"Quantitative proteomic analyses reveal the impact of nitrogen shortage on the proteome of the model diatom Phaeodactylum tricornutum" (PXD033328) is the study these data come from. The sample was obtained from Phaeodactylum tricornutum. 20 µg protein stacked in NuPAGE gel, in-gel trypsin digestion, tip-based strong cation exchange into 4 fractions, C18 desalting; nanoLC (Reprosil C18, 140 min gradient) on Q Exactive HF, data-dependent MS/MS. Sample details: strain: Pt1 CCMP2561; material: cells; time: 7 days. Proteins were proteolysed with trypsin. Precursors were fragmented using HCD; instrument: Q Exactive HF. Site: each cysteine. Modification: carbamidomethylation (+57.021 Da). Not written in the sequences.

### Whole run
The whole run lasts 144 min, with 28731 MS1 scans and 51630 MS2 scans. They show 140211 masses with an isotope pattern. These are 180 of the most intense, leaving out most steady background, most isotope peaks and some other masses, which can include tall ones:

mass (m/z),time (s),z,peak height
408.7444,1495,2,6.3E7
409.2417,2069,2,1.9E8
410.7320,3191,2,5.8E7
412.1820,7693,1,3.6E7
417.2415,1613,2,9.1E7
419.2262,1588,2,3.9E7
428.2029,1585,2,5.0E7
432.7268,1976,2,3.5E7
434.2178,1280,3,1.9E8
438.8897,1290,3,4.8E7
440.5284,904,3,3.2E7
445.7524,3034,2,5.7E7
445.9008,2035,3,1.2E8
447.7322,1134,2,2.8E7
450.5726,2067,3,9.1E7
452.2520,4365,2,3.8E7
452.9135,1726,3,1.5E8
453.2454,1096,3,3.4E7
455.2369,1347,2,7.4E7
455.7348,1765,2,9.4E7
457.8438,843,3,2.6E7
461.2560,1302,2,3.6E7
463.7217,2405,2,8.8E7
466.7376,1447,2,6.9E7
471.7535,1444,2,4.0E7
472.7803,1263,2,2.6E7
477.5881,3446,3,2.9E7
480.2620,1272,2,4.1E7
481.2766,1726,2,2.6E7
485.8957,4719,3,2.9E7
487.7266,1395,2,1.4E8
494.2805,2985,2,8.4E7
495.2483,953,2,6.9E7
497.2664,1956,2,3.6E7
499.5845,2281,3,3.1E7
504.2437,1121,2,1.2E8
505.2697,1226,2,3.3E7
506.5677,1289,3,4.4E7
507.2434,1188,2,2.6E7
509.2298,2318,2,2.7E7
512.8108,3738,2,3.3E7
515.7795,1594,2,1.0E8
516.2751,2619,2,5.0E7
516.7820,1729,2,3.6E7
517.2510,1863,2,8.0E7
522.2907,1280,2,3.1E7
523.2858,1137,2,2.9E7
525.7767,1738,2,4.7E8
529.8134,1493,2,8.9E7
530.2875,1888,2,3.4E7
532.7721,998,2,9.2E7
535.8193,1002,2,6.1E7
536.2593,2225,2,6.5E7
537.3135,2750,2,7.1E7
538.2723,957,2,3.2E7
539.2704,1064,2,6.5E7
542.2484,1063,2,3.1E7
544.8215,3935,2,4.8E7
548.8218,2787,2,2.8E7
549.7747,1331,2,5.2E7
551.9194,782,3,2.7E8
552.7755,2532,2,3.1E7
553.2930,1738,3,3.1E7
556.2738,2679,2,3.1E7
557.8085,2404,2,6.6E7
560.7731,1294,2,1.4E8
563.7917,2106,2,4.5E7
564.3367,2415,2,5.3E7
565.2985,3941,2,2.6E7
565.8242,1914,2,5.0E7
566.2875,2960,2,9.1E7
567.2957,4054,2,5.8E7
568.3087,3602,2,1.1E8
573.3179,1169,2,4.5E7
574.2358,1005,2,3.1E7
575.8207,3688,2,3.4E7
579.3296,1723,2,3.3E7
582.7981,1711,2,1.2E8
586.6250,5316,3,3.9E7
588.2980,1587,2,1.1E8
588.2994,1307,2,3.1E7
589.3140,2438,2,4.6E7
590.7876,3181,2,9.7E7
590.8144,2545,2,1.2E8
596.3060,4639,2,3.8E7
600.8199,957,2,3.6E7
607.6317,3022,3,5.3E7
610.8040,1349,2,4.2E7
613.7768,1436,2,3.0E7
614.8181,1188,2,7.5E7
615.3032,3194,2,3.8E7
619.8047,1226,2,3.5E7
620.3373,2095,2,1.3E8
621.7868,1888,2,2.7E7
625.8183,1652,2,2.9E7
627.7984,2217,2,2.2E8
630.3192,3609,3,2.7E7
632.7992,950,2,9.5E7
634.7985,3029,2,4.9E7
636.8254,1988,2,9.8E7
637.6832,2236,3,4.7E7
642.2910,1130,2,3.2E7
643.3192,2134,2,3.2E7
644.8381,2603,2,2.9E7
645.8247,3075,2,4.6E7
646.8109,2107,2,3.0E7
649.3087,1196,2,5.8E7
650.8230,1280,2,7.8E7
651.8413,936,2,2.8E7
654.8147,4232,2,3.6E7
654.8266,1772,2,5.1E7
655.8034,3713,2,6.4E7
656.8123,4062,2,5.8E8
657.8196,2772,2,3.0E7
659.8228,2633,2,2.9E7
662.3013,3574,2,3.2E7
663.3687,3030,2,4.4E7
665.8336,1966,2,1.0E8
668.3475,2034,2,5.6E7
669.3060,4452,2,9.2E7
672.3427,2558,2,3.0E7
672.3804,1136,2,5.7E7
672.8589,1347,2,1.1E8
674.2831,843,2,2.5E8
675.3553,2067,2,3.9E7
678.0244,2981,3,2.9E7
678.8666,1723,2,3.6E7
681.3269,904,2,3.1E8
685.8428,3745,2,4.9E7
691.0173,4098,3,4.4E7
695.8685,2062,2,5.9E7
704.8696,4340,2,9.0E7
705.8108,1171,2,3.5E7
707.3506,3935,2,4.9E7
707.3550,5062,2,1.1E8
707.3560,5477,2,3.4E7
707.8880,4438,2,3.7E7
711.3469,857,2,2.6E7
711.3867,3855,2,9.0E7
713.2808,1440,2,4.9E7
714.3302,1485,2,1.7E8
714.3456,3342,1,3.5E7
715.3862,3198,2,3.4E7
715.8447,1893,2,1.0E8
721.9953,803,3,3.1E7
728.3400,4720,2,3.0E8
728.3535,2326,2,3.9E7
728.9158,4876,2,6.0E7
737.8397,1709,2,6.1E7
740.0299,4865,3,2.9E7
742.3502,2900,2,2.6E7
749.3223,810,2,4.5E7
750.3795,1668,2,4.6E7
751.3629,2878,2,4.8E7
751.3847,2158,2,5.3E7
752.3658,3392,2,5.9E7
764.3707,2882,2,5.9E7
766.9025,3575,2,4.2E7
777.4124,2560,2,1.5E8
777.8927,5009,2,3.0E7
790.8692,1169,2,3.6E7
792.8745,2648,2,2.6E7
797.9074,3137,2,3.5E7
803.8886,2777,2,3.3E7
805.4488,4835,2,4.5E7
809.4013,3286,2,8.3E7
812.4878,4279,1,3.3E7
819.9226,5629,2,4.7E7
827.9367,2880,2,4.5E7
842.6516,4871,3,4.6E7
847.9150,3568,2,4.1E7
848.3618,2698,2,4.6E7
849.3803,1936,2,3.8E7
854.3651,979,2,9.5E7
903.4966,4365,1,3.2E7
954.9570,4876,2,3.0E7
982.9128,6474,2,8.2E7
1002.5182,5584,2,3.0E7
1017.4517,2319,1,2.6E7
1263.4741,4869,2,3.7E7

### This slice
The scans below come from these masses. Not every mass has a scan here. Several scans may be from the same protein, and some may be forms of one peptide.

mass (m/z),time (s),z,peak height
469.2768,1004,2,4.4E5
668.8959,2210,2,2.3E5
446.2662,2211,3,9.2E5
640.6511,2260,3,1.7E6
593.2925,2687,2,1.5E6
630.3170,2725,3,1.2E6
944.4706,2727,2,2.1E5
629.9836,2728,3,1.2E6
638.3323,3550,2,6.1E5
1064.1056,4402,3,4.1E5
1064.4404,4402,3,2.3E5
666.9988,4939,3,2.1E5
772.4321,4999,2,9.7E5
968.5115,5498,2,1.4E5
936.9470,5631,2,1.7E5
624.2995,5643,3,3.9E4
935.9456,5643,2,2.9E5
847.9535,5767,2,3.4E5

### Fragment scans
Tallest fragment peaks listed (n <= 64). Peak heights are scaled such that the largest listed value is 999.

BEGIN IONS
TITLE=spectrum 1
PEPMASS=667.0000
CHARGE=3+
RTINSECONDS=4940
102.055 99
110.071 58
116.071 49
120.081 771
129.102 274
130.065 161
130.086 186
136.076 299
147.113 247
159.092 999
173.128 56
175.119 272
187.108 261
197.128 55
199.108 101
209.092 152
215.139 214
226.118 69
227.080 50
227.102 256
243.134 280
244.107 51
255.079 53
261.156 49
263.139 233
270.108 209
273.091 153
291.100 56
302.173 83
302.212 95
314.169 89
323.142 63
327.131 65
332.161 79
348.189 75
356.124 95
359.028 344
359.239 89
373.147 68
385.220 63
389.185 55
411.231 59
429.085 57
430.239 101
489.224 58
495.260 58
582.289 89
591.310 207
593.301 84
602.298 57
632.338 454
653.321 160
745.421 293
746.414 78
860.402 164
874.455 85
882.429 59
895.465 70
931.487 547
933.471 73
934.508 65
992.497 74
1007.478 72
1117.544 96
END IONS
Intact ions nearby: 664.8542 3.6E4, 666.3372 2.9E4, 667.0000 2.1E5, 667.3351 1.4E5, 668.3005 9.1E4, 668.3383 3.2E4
Proposed sequence: KYDLAPGDFPEIASFSNK
Confidence: secure
Protein: Calmodulin (PHATRDRAFT_30394, B7GAU1)
Labelled peaks: y1 at 147.113, y2 at 261.156, y3 at 348.189, y4 at 495.260, y5 at 582.289, y6 at 653.321, y8 at 895.465, y9 at 992.497, b5 at 591.310, b8 at 860.402, b9 at 1007.478, y1-H2O at 129.102, y1-NH3 at 130.086, b3-H2O at 389.185, APG internal at 226.118, PGD internal at 270.108, EIA internal at 314.169, E immonium at 102.055, F immonium at 120.081, Y immonium at 136.076
Likely co-fragmented peptide: DVWGELGSEALR [z=2] - y1 at 175.119, y3 at 359.239, y6 at 632.338, y7 at 745.421, y9 at 931.487

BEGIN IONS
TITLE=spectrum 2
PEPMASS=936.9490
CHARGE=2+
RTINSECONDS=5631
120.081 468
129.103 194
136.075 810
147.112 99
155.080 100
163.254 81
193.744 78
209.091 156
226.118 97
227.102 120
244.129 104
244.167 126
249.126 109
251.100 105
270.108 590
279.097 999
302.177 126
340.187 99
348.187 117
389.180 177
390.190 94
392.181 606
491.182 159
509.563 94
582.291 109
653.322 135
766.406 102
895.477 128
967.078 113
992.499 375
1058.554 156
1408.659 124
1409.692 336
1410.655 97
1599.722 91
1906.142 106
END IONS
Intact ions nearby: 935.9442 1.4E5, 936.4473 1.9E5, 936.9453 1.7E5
Proposed sequence: YDLAPGDFPEIASFSNK via the M+2 peak
Confidence: secure
Protein: Calmodulin (PHATRDRAFT_30394, B7GAU1)
Labelled peaks: y1 at 147.112, y3 at 348.187, y5 at 582.291, y6 at 653.322, y7 at 766.406, y9 at 992.499, y13 at 1408.659, b2 at 279.097, b3 at 392.181, y1-H2O at 129.103, y2-NH3 at 244.129, a2 at 251.100, PG internal at 155.080, PE-H2O internal at 209.091, APG internal at 226.118, PE internal at 227.102, PGD internal at 270.108, PEI internal at 340.187, F immonium at 120.081, Y immonium at 136.075

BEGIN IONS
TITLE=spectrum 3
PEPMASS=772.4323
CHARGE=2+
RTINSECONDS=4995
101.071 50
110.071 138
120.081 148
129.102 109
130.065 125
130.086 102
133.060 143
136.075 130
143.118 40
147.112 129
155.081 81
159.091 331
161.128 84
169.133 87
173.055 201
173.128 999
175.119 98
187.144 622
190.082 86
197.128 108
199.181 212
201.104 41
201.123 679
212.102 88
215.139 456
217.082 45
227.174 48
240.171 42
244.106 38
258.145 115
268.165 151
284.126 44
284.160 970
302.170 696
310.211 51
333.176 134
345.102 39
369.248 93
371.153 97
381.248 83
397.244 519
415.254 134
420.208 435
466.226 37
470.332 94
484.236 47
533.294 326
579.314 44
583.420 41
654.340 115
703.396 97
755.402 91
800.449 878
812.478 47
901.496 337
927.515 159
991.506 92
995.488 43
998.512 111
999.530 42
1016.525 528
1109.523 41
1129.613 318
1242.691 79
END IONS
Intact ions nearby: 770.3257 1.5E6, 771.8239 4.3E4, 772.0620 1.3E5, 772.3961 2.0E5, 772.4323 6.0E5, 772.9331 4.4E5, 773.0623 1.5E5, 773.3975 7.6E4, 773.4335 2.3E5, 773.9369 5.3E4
Proposed sequence: SITLIDTPGILSGEK
Confidence: secure
Protein: Calmodulin (PHATRDRAFT_30394, B7GAU1)
Labelled peaks: y1 at 147.112, y3 at 333.176, y4 at 420.208, y5 at 533.294, y7 at 703.396, y8 at 800.449, y9 at 901.496, y10 at 1016.525, y11 at 1129.613, y12 at 1242.691, b2 at 201.123, b3 at 302.170, b4 at 415.254, y1-H2O at 129.102, y1-NH3 at 130.086, y2-H2O at 258.145, y10-H2O at 998.512, b3-H2O at 284.160, b4-H2O at 397.244, a2 at 173.128, PG internal at 155.081, IT-CO internal at 187.144, IT-H2O internal at 197.128, LI-CO internal at 199.181, IT internal at 215.139, DT internal at 217.082, LI internal at 227.174, PGI internal at 268.165, DTPG internal at 371.153, PGIL internal at 381.248

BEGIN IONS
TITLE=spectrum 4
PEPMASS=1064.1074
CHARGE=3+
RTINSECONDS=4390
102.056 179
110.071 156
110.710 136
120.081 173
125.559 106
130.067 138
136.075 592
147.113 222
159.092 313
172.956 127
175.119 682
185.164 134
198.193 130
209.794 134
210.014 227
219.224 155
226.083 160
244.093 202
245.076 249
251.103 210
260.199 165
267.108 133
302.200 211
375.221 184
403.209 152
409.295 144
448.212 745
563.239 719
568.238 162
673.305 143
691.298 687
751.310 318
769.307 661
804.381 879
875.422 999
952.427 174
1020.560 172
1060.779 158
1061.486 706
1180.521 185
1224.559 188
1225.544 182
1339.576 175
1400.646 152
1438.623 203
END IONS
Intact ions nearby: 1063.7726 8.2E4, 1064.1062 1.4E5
Proposed sequence: ETAHESNPFGYDEENEDYWALQDSADR via the M+2 peak
Confidence: probable
Protein: Calmodulin (PHATRDRAFT_30394, B7GAU1)
Labelled peaks: y1 at 175.119, y4 at 448.212, y5 at 563.239, y6 at 691.298, y7 at 804.381, y8 at 875.422, y9 at 1061.486, y10 at 1224.559, y11 at 1339.576, b5 at 568.238, b7 at 769.307, a1 at 102.056, EN-H2O internal at 226.083, EN internal at 244.093, DE internal at 245.076, HE internal at 267.108, H immonium at 110.071, F immonium at 120.081, Y immonium at 136.075, W immonium at 159.092

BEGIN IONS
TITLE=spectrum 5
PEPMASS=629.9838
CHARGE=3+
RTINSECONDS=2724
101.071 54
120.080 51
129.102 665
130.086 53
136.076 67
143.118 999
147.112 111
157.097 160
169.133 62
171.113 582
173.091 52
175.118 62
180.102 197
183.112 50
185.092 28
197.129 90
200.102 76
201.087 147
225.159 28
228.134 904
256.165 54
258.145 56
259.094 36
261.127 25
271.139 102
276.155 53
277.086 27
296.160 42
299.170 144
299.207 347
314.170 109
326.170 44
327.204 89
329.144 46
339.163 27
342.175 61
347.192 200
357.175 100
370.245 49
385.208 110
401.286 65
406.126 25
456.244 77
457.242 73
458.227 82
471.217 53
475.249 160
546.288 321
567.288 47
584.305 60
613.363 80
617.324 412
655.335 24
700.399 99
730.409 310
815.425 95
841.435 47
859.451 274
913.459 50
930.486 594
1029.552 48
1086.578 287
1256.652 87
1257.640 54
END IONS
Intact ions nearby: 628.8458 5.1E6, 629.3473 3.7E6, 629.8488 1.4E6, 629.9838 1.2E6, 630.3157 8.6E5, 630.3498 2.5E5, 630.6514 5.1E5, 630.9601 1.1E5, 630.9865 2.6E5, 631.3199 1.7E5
Proposed sequence: LM(ox)EELPSEKDSPDIIR
Confidence: probable
Protein: Calmodulin (PHATRDRAFT_30394, B7GAU1)
Labelled peaks: y1 at 175.118, y3 at 401.286, y5 at 613.363, y6 at 700.399, y7 at 815.425, y11 at 1256.652, b2 at 261.127, b2-CH4SO at 197.129, b3-CH4SO at 326.170
Likely co-fragmented peptide: AVGVAEIAAQAEK [z=2] - y1 at 147.112, b2 at 171.113, b3 at 228.134, y2 at 276.155, b4 at 327.204, y3 at 347.192, y4 at 475.249, y5 at 546.288, y6 at 617.324, y7 at 730.409, y8 at 859.451, y9 at 930.486, y10 at 1029.552, y11 at 1086.578

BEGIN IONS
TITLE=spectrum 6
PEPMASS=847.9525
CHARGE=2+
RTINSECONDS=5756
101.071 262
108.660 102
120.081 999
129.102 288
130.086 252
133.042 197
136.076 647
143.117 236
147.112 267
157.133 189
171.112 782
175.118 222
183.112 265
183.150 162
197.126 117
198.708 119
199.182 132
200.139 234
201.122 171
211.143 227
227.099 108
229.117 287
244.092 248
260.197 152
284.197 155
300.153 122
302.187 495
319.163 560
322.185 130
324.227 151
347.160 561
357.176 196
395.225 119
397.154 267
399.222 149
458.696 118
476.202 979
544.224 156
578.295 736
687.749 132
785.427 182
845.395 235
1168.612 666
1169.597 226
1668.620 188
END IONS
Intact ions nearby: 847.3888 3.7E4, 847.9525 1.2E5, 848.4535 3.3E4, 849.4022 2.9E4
Proposed sequence: VAIDQPLISDTFFTK
Confidence: secure
Protein: Oxidoreductase FAD/NAD(P)-binding domain-containing protein (PTTT1_LOCUS55217, A0A8J9SJS1)
Labelled peaks: y1 at 147.112, y3 at 395.225, y7 at 845.395, y10 at 1168.612, b2 at 171.112, b3 at 284.197, b4 at 399.222, y1-H2O at 129.102, y1-NH3 at 130.086, a2 at 143.117, AID internal at 300.153, PLI internal at 324.227, IDQ internal at 357.176, Q immonium at 101.071, F immonium at 120.081

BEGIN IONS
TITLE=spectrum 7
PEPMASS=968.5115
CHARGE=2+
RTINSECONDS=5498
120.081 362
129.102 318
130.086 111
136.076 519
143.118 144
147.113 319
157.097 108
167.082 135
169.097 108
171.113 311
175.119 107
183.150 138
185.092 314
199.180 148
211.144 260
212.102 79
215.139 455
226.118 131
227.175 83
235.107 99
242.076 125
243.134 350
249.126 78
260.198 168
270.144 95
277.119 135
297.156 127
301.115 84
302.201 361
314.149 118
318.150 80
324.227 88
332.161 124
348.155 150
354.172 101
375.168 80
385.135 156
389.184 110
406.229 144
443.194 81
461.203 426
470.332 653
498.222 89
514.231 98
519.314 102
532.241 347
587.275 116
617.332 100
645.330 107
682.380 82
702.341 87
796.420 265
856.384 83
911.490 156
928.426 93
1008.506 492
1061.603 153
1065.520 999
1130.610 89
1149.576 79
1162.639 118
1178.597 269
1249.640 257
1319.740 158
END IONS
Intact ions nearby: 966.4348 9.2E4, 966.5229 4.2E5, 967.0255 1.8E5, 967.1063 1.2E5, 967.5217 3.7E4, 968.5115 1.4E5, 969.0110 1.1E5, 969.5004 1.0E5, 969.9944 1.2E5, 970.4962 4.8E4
Proposed sequence: LLPSFEALGPDGGYLSTAK
Confidence: secure
Protein: Calmodulin (PHATRDRAFT_30394, B7GAU1)
Labelled peaks: y1 at 147.113, y4 at 406.229, y5 at 519.314, y6 at 682.380, y8 at 796.420, y10 at 1008.506, y11 at 1065.520, y12 at 1178.597, y13 at 1249.640, b2 at 227.175, b3 at 324.227, y1-H2O at 129.102, y1-NH3 at 130.086, a2 at 199.180, PSF-H2O internal at 314.149, PSF internal at 332.161, FEA internal at 348.155, PSFE internal at 461.203, PSFEA internal at 532.241, F immonium at 120.081, Y immonium at 136.076

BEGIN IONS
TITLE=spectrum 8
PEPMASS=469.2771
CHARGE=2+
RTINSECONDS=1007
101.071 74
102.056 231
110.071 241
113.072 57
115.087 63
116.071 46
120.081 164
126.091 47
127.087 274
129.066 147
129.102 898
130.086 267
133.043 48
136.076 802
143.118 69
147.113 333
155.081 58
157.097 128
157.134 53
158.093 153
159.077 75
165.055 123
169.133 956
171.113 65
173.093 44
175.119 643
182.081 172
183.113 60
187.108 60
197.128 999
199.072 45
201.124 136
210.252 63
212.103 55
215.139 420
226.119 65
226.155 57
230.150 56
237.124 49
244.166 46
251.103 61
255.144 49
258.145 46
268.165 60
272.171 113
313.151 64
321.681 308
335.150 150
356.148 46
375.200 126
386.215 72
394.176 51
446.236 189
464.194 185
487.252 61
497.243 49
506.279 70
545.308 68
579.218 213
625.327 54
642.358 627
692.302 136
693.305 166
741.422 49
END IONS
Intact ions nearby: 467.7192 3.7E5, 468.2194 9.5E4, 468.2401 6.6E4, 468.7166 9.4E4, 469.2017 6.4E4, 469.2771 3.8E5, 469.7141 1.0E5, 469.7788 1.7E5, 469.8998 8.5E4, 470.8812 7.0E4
Proposed sequence: VPVPVANNK
Confidence: secure
Protein: Calmodulin (PHATRDRAFT_30394, B7GAU1)
Labelled peaks: y1 at 147.113, y3 at 375.200, y4 at 446.236, y5 at 545.308, y6 at 642.358, y6++ at 321.681, y7 at 741.422, b2 at 197.128, y1-H2O at 129.102, y1-NH3 at 130.086, y6-NH3 at 625.327, a2 at 169.133, PVA internal at 268.165

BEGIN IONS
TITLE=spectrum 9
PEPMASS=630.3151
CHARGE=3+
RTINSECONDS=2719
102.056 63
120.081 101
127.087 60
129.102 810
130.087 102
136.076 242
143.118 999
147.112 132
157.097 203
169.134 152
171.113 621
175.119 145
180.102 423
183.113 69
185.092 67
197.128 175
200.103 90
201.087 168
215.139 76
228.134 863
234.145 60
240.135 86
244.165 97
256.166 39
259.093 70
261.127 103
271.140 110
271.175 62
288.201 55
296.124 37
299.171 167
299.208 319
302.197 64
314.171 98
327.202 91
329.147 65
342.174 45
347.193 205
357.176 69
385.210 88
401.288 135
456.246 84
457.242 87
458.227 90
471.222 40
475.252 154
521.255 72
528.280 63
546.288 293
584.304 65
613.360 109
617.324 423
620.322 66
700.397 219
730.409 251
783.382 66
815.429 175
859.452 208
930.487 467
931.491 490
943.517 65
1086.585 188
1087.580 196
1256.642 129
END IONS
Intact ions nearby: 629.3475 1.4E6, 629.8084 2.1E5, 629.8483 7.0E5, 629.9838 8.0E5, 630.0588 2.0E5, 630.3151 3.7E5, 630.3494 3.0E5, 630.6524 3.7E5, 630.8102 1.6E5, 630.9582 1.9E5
Proposed sequence: LM(ox)EELPSEKDSPDIIR via the M+1 peak
Confidence: probable
Protein: Calmodulin (PHATRDRAFT_30394, B7GAU1)
Labelled peaks: y1 at 175.119, y2 at 288.201, y3 at 401.288, y5 at 613.360, y6 at 700.397, y7 at 815.429, y8 at 943.517, y11 at 1256.642, b2 at 261.127, y2-NH3 at 271.175, y9-NH3++ at 528.280, y11-NH3++ at 620.322, b2-CH4SO at 197.128, E immonium at 102.056

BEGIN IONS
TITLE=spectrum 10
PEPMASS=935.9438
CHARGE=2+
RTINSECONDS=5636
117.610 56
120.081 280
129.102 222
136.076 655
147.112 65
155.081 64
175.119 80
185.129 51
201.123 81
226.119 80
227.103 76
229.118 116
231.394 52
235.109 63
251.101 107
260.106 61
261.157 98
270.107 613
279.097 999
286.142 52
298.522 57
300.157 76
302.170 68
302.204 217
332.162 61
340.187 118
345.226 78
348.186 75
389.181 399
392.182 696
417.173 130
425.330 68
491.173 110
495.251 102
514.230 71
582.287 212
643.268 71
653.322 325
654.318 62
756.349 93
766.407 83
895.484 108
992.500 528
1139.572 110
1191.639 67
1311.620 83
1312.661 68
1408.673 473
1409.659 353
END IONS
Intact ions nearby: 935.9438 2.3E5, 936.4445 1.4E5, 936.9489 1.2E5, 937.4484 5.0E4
Compared with scan 1, this peptide measures about 128.11 Da lighter. Recurring here: scan 1's y1, y2, y3, y4, y5, y6 and y9.
Proposed sequence: YDLAPGDFPEIASFSNK
Confidence: secure
Protein: Calmodulin (PHATRDRAFT_30394, B7GAU1)
Labelled peaks: y1 at 147.112, y2 at 261.157, y3 at 348.186, y4 at 495.251, y5 at 582.287, y6 at 653.322, y7 at 766.407, y9 at 992.500, y10 at 1139.572, y12 at 1311.620, y13 at 1408.673, b2 at 279.097, b3 at 392.182, y1-H2O at 129.102, a2 at 251.101, PG internal at 155.081, LA internal at 185.129, DL-CO internal at 201.123, APG internal at 226.119, PE internal at 227.103, DL internal at 229.118, SF internal at 235.109, PGD internal at 270.107, DLA internal at 300.157, PEI internal at 340.187, PGDF internal at 417.173, PGDFP internal at 514.230, PGDFPE internal at 643.268, F immonium at 120.081, Y immonium at 136.076

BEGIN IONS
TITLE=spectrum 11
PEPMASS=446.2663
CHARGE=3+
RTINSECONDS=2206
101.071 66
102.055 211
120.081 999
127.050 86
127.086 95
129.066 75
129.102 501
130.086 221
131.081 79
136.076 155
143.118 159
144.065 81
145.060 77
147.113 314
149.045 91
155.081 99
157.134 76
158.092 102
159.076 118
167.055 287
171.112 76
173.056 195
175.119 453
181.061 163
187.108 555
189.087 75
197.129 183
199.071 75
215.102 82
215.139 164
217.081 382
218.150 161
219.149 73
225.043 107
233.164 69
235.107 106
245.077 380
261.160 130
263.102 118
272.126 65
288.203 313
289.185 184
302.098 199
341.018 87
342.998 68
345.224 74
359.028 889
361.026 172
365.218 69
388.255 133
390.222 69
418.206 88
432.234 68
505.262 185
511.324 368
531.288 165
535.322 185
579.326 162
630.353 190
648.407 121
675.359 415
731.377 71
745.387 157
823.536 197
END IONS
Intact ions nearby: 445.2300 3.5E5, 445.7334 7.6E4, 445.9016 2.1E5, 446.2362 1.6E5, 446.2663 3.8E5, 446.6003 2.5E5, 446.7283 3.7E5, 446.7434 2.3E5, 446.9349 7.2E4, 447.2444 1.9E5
Proposed sequence: VGDEIALKPGPIK
Confidence: probable
Protein: Oxidoreductase FAD/NAD(P)-binding domain-containing protein (PTTT1_LOCUS55217, A0A8J9SJS1)
Labelled peaks: y1 at 147.113, y5 at 511.324, y8 at 823.536, b3 at 272.126, y1-NH3 at 130.086, a2 at 129.102, E immonium at 102.055

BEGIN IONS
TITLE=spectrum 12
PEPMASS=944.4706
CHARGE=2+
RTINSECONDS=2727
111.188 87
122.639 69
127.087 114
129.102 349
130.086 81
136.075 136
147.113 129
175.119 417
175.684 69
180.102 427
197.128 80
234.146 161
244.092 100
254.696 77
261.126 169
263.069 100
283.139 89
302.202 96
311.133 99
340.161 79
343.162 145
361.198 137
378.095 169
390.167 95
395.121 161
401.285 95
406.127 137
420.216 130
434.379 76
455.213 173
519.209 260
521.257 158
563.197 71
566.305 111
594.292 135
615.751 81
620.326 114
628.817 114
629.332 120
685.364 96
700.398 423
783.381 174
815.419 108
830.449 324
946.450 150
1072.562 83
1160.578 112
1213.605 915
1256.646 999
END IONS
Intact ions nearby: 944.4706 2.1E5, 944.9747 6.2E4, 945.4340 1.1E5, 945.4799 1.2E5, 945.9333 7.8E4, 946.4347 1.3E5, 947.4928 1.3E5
The same neutral mass as scan 5, at another charge and at about the same time. Shared peaks include that scan's b2, y1, y3, y6, y7 and y11.
Proposed sequence: LM(ox)EELPSEKDSPDIIR
Confidence: secure
Protein: Calmodulin (PHATRDRAFT_30394, B7GAU1)
Labelled peaks: y1 at 175.119, y3 at 401.285, y6 at 700.398, y7 at 815.419, y9 at 1072.562, y11 at 1256.646, y11++ at 628.817, y12++ at 685.364, b2 at 261.126, b3 at 390.167, b4 at 519.209, y11-NH3++ at 620.326, b2-CH4SO at 197.128, b4-CH4SO at 455.213, M(ox)EE internal at 406.127

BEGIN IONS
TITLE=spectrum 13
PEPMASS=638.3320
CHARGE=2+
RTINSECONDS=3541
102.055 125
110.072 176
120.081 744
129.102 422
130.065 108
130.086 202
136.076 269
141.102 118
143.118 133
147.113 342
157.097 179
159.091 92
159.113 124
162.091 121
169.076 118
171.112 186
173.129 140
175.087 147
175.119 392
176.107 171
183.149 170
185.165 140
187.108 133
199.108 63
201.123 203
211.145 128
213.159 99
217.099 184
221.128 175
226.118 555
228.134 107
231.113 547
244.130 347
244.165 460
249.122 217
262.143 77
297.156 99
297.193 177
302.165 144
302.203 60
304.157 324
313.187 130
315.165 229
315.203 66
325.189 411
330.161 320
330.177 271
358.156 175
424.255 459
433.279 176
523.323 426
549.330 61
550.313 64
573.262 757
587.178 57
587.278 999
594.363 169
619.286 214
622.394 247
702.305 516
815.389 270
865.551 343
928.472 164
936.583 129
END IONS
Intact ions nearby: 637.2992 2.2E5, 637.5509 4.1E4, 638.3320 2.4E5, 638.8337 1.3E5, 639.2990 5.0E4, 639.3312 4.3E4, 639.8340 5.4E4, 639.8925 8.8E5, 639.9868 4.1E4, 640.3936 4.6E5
Proposed sequence: FTVLLN(deam)GPEER
Confidence: secure
Protein: Calmodulin (PHATRDRAFT_30394, B7GAU1)
Labelled peaks: y1 at 175.119, y5 at 587.278, y6 at 702.305, y7 at 815.389, y8 at 928.472, b2 at 249.122, b2-H2O at 231.113, b3-H2O at 330.177, a2 at 221.128, E immonium at 102.055, F immonium at 120.081

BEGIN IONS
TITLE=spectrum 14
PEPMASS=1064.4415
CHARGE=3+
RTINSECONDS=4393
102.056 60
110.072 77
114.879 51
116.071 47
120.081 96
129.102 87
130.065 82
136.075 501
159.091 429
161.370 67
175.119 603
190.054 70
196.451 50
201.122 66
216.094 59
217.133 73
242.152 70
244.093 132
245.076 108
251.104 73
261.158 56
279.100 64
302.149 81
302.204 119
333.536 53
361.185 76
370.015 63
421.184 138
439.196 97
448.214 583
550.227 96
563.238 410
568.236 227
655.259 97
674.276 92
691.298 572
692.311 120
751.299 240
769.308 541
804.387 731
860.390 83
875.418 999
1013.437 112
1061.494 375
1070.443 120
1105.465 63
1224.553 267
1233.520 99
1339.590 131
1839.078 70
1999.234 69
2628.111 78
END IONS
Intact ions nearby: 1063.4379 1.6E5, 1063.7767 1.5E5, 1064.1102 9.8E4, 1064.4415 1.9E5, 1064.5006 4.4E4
Proposed sequence: ETAHESNPFGYDEENEDYWALQDSADR via the M+3 peak
Confidence: probable
Protein: Calmodulin (PHATRDRAFT_30394, B7GAU1)
Labelled peaks: y1 at 175.119, y3 at 361.185, y4 at 448.214, y5 at 563.238, y6 at 691.298, y7 at 804.387, y8 at 875.418, y9 at 1061.494, y10 at 1224.553, y11 at 1339.590, b4 at 439.196, b5 at 568.236, b6 at 655.259, b7 at 769.308, b9 at 1013.437, b10 at 1070.443, b11 at 1233.520, y4-NH3++ at 216.094, y6-NH3 at 674.276, b4-H2O at 421.184, b5-H2O at 550.227, b7-H2O at 751.299, a1 at 102.056, EN internal at 244.093, DE internal at 245.076, PFG internal at 302.149, H immonium at 110.072, F immonium at 120.081, Y immonium at 136.075, W immonium at 159.091

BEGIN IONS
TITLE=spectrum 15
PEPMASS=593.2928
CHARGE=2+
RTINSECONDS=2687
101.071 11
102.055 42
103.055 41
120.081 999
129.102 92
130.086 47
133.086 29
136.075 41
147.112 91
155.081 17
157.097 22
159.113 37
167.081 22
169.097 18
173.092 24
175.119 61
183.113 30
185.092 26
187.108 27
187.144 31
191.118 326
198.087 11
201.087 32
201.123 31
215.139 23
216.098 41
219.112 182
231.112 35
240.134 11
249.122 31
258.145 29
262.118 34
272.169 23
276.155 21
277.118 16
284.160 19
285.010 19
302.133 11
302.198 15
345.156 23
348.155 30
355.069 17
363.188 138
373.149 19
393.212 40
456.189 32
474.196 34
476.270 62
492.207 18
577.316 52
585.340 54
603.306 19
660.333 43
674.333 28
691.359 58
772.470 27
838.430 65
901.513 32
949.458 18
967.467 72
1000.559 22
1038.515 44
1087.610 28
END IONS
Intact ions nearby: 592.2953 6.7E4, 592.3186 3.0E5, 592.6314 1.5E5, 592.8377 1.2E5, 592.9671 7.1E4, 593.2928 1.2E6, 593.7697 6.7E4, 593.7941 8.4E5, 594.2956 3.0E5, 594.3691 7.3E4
Proposed sequence: FAEFNTLSEK
Confidence: secure
Protein: Calmodulin (PHATRDRAFT_30394, B7GAU1)
Labelled peaks: y1 at 147.112, y2 at 276.155, y3 at 363.188, y4 at 476.270, y5 at 577.316, y6 at 691.359, y7 at 838.430, y8 at 967.467, y9 at 1038.515, b2 at 219.112, b3 at 348.155, y1-H2O at 129.102, y1-NH3 at 130.086, y2-H2O at 258.145, y6-NH3 at 674.333, y8-H2O at 949.458, a2 at 191.118, AE-CO internal at 173.092, LS-H2O internal at 183.113, TL-CO internal at 187.144, NT-H2O internal at 198.087, AE internal at 201.087, LS internal at 201.123, TL internal at 215.139, NT internal at 216.098, EF-CO internal at 249.122, FN internal at 262.118, EF internal at 277.118, EFNT internal at 492.207, E immonium at 102.055, F immonium at 120.081

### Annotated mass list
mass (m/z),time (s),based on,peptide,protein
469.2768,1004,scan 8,VPVPVANNK,Calmodulin (B7GAU1)
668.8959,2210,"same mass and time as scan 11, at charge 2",VGDEIALKPGPIK,Oxidoreductase FAD/NAD(P)-binding domain-containing protein (A0A8J9SJS1)
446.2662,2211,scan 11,VGDEIALKPGPIK,Oxidoreductase FAD/NAD(P)-binding domain-containing protein (A0A8J9SJS1)
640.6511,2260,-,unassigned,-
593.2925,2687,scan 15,FAEFNTLSEK,Calmodulin (B7GAU1)
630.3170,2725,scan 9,LM(ox)EELPSEKDSPDIIR via the M+1 peak,Calmodulin (B7GAU1)
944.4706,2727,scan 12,LM(ox)EELPSEKDSPDIIR,Calmodulin (B7GAU1)
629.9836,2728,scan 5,LM(ox)EELPSEKDSPDIIR,Calmodulin (B7GAU1)
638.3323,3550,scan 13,FTVLLN(deam)GPEER,Calmodulin (B7GAU1)
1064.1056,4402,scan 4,ETAHESNPFGYDEENEDYWALQDSADR via the M+2 peak,Calmodulin (B7GAU1)
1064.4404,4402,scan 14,ETAHESNPFGYDEENEDYWALQDSADR via the M+3 peak,Calmodulin (B7GAU1)
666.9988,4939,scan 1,KYDLAPGDFPEIASFSNK,Calmodulin (B7GAU1)
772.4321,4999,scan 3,SITLIDTPGILSGEK,Calmodulin (B7GAU1)
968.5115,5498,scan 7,LLPSFEALGPDGGYLSTAK,Calmodulin (B7GAU1)
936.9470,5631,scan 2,YDLAPGDFPEIASFSNK via the M+2 peak,Calmodulin (B7GAU1)
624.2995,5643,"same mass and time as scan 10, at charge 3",YDLAPGDFPEIASFSNK,Calmodulin (B7GAU1)
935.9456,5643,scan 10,YDLAPGDFPEIASFSNK,Calmodulin (B7GAU1)
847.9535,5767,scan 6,VAIDQPLISDTFFTK,Oxidoreductase FAD/NAD(P)-binding domain-containing protein (A0A8J9SJS1)

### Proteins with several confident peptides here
- Scans 1, 2, 3, 4, 5, 7, 8, 9, 10, 12, 13, 14 and 15: 9 peptides of Calmodulin (PHATRDRAFT_30394, B7GAU1). These scans cover residues 102-112, 153-167, 350-367, 373-382, 398-413, 425-433 and 438-483 of its 559 residues.
- Scans 6 and 11: 2 peptides of Oxidoreductase FAD/NAD(P)-binding domain-containing protein (PTTT1_LOCUS55217, A0A8J9SJS1). These scans cover residues 75-89 and 279-291 of its 427 residues.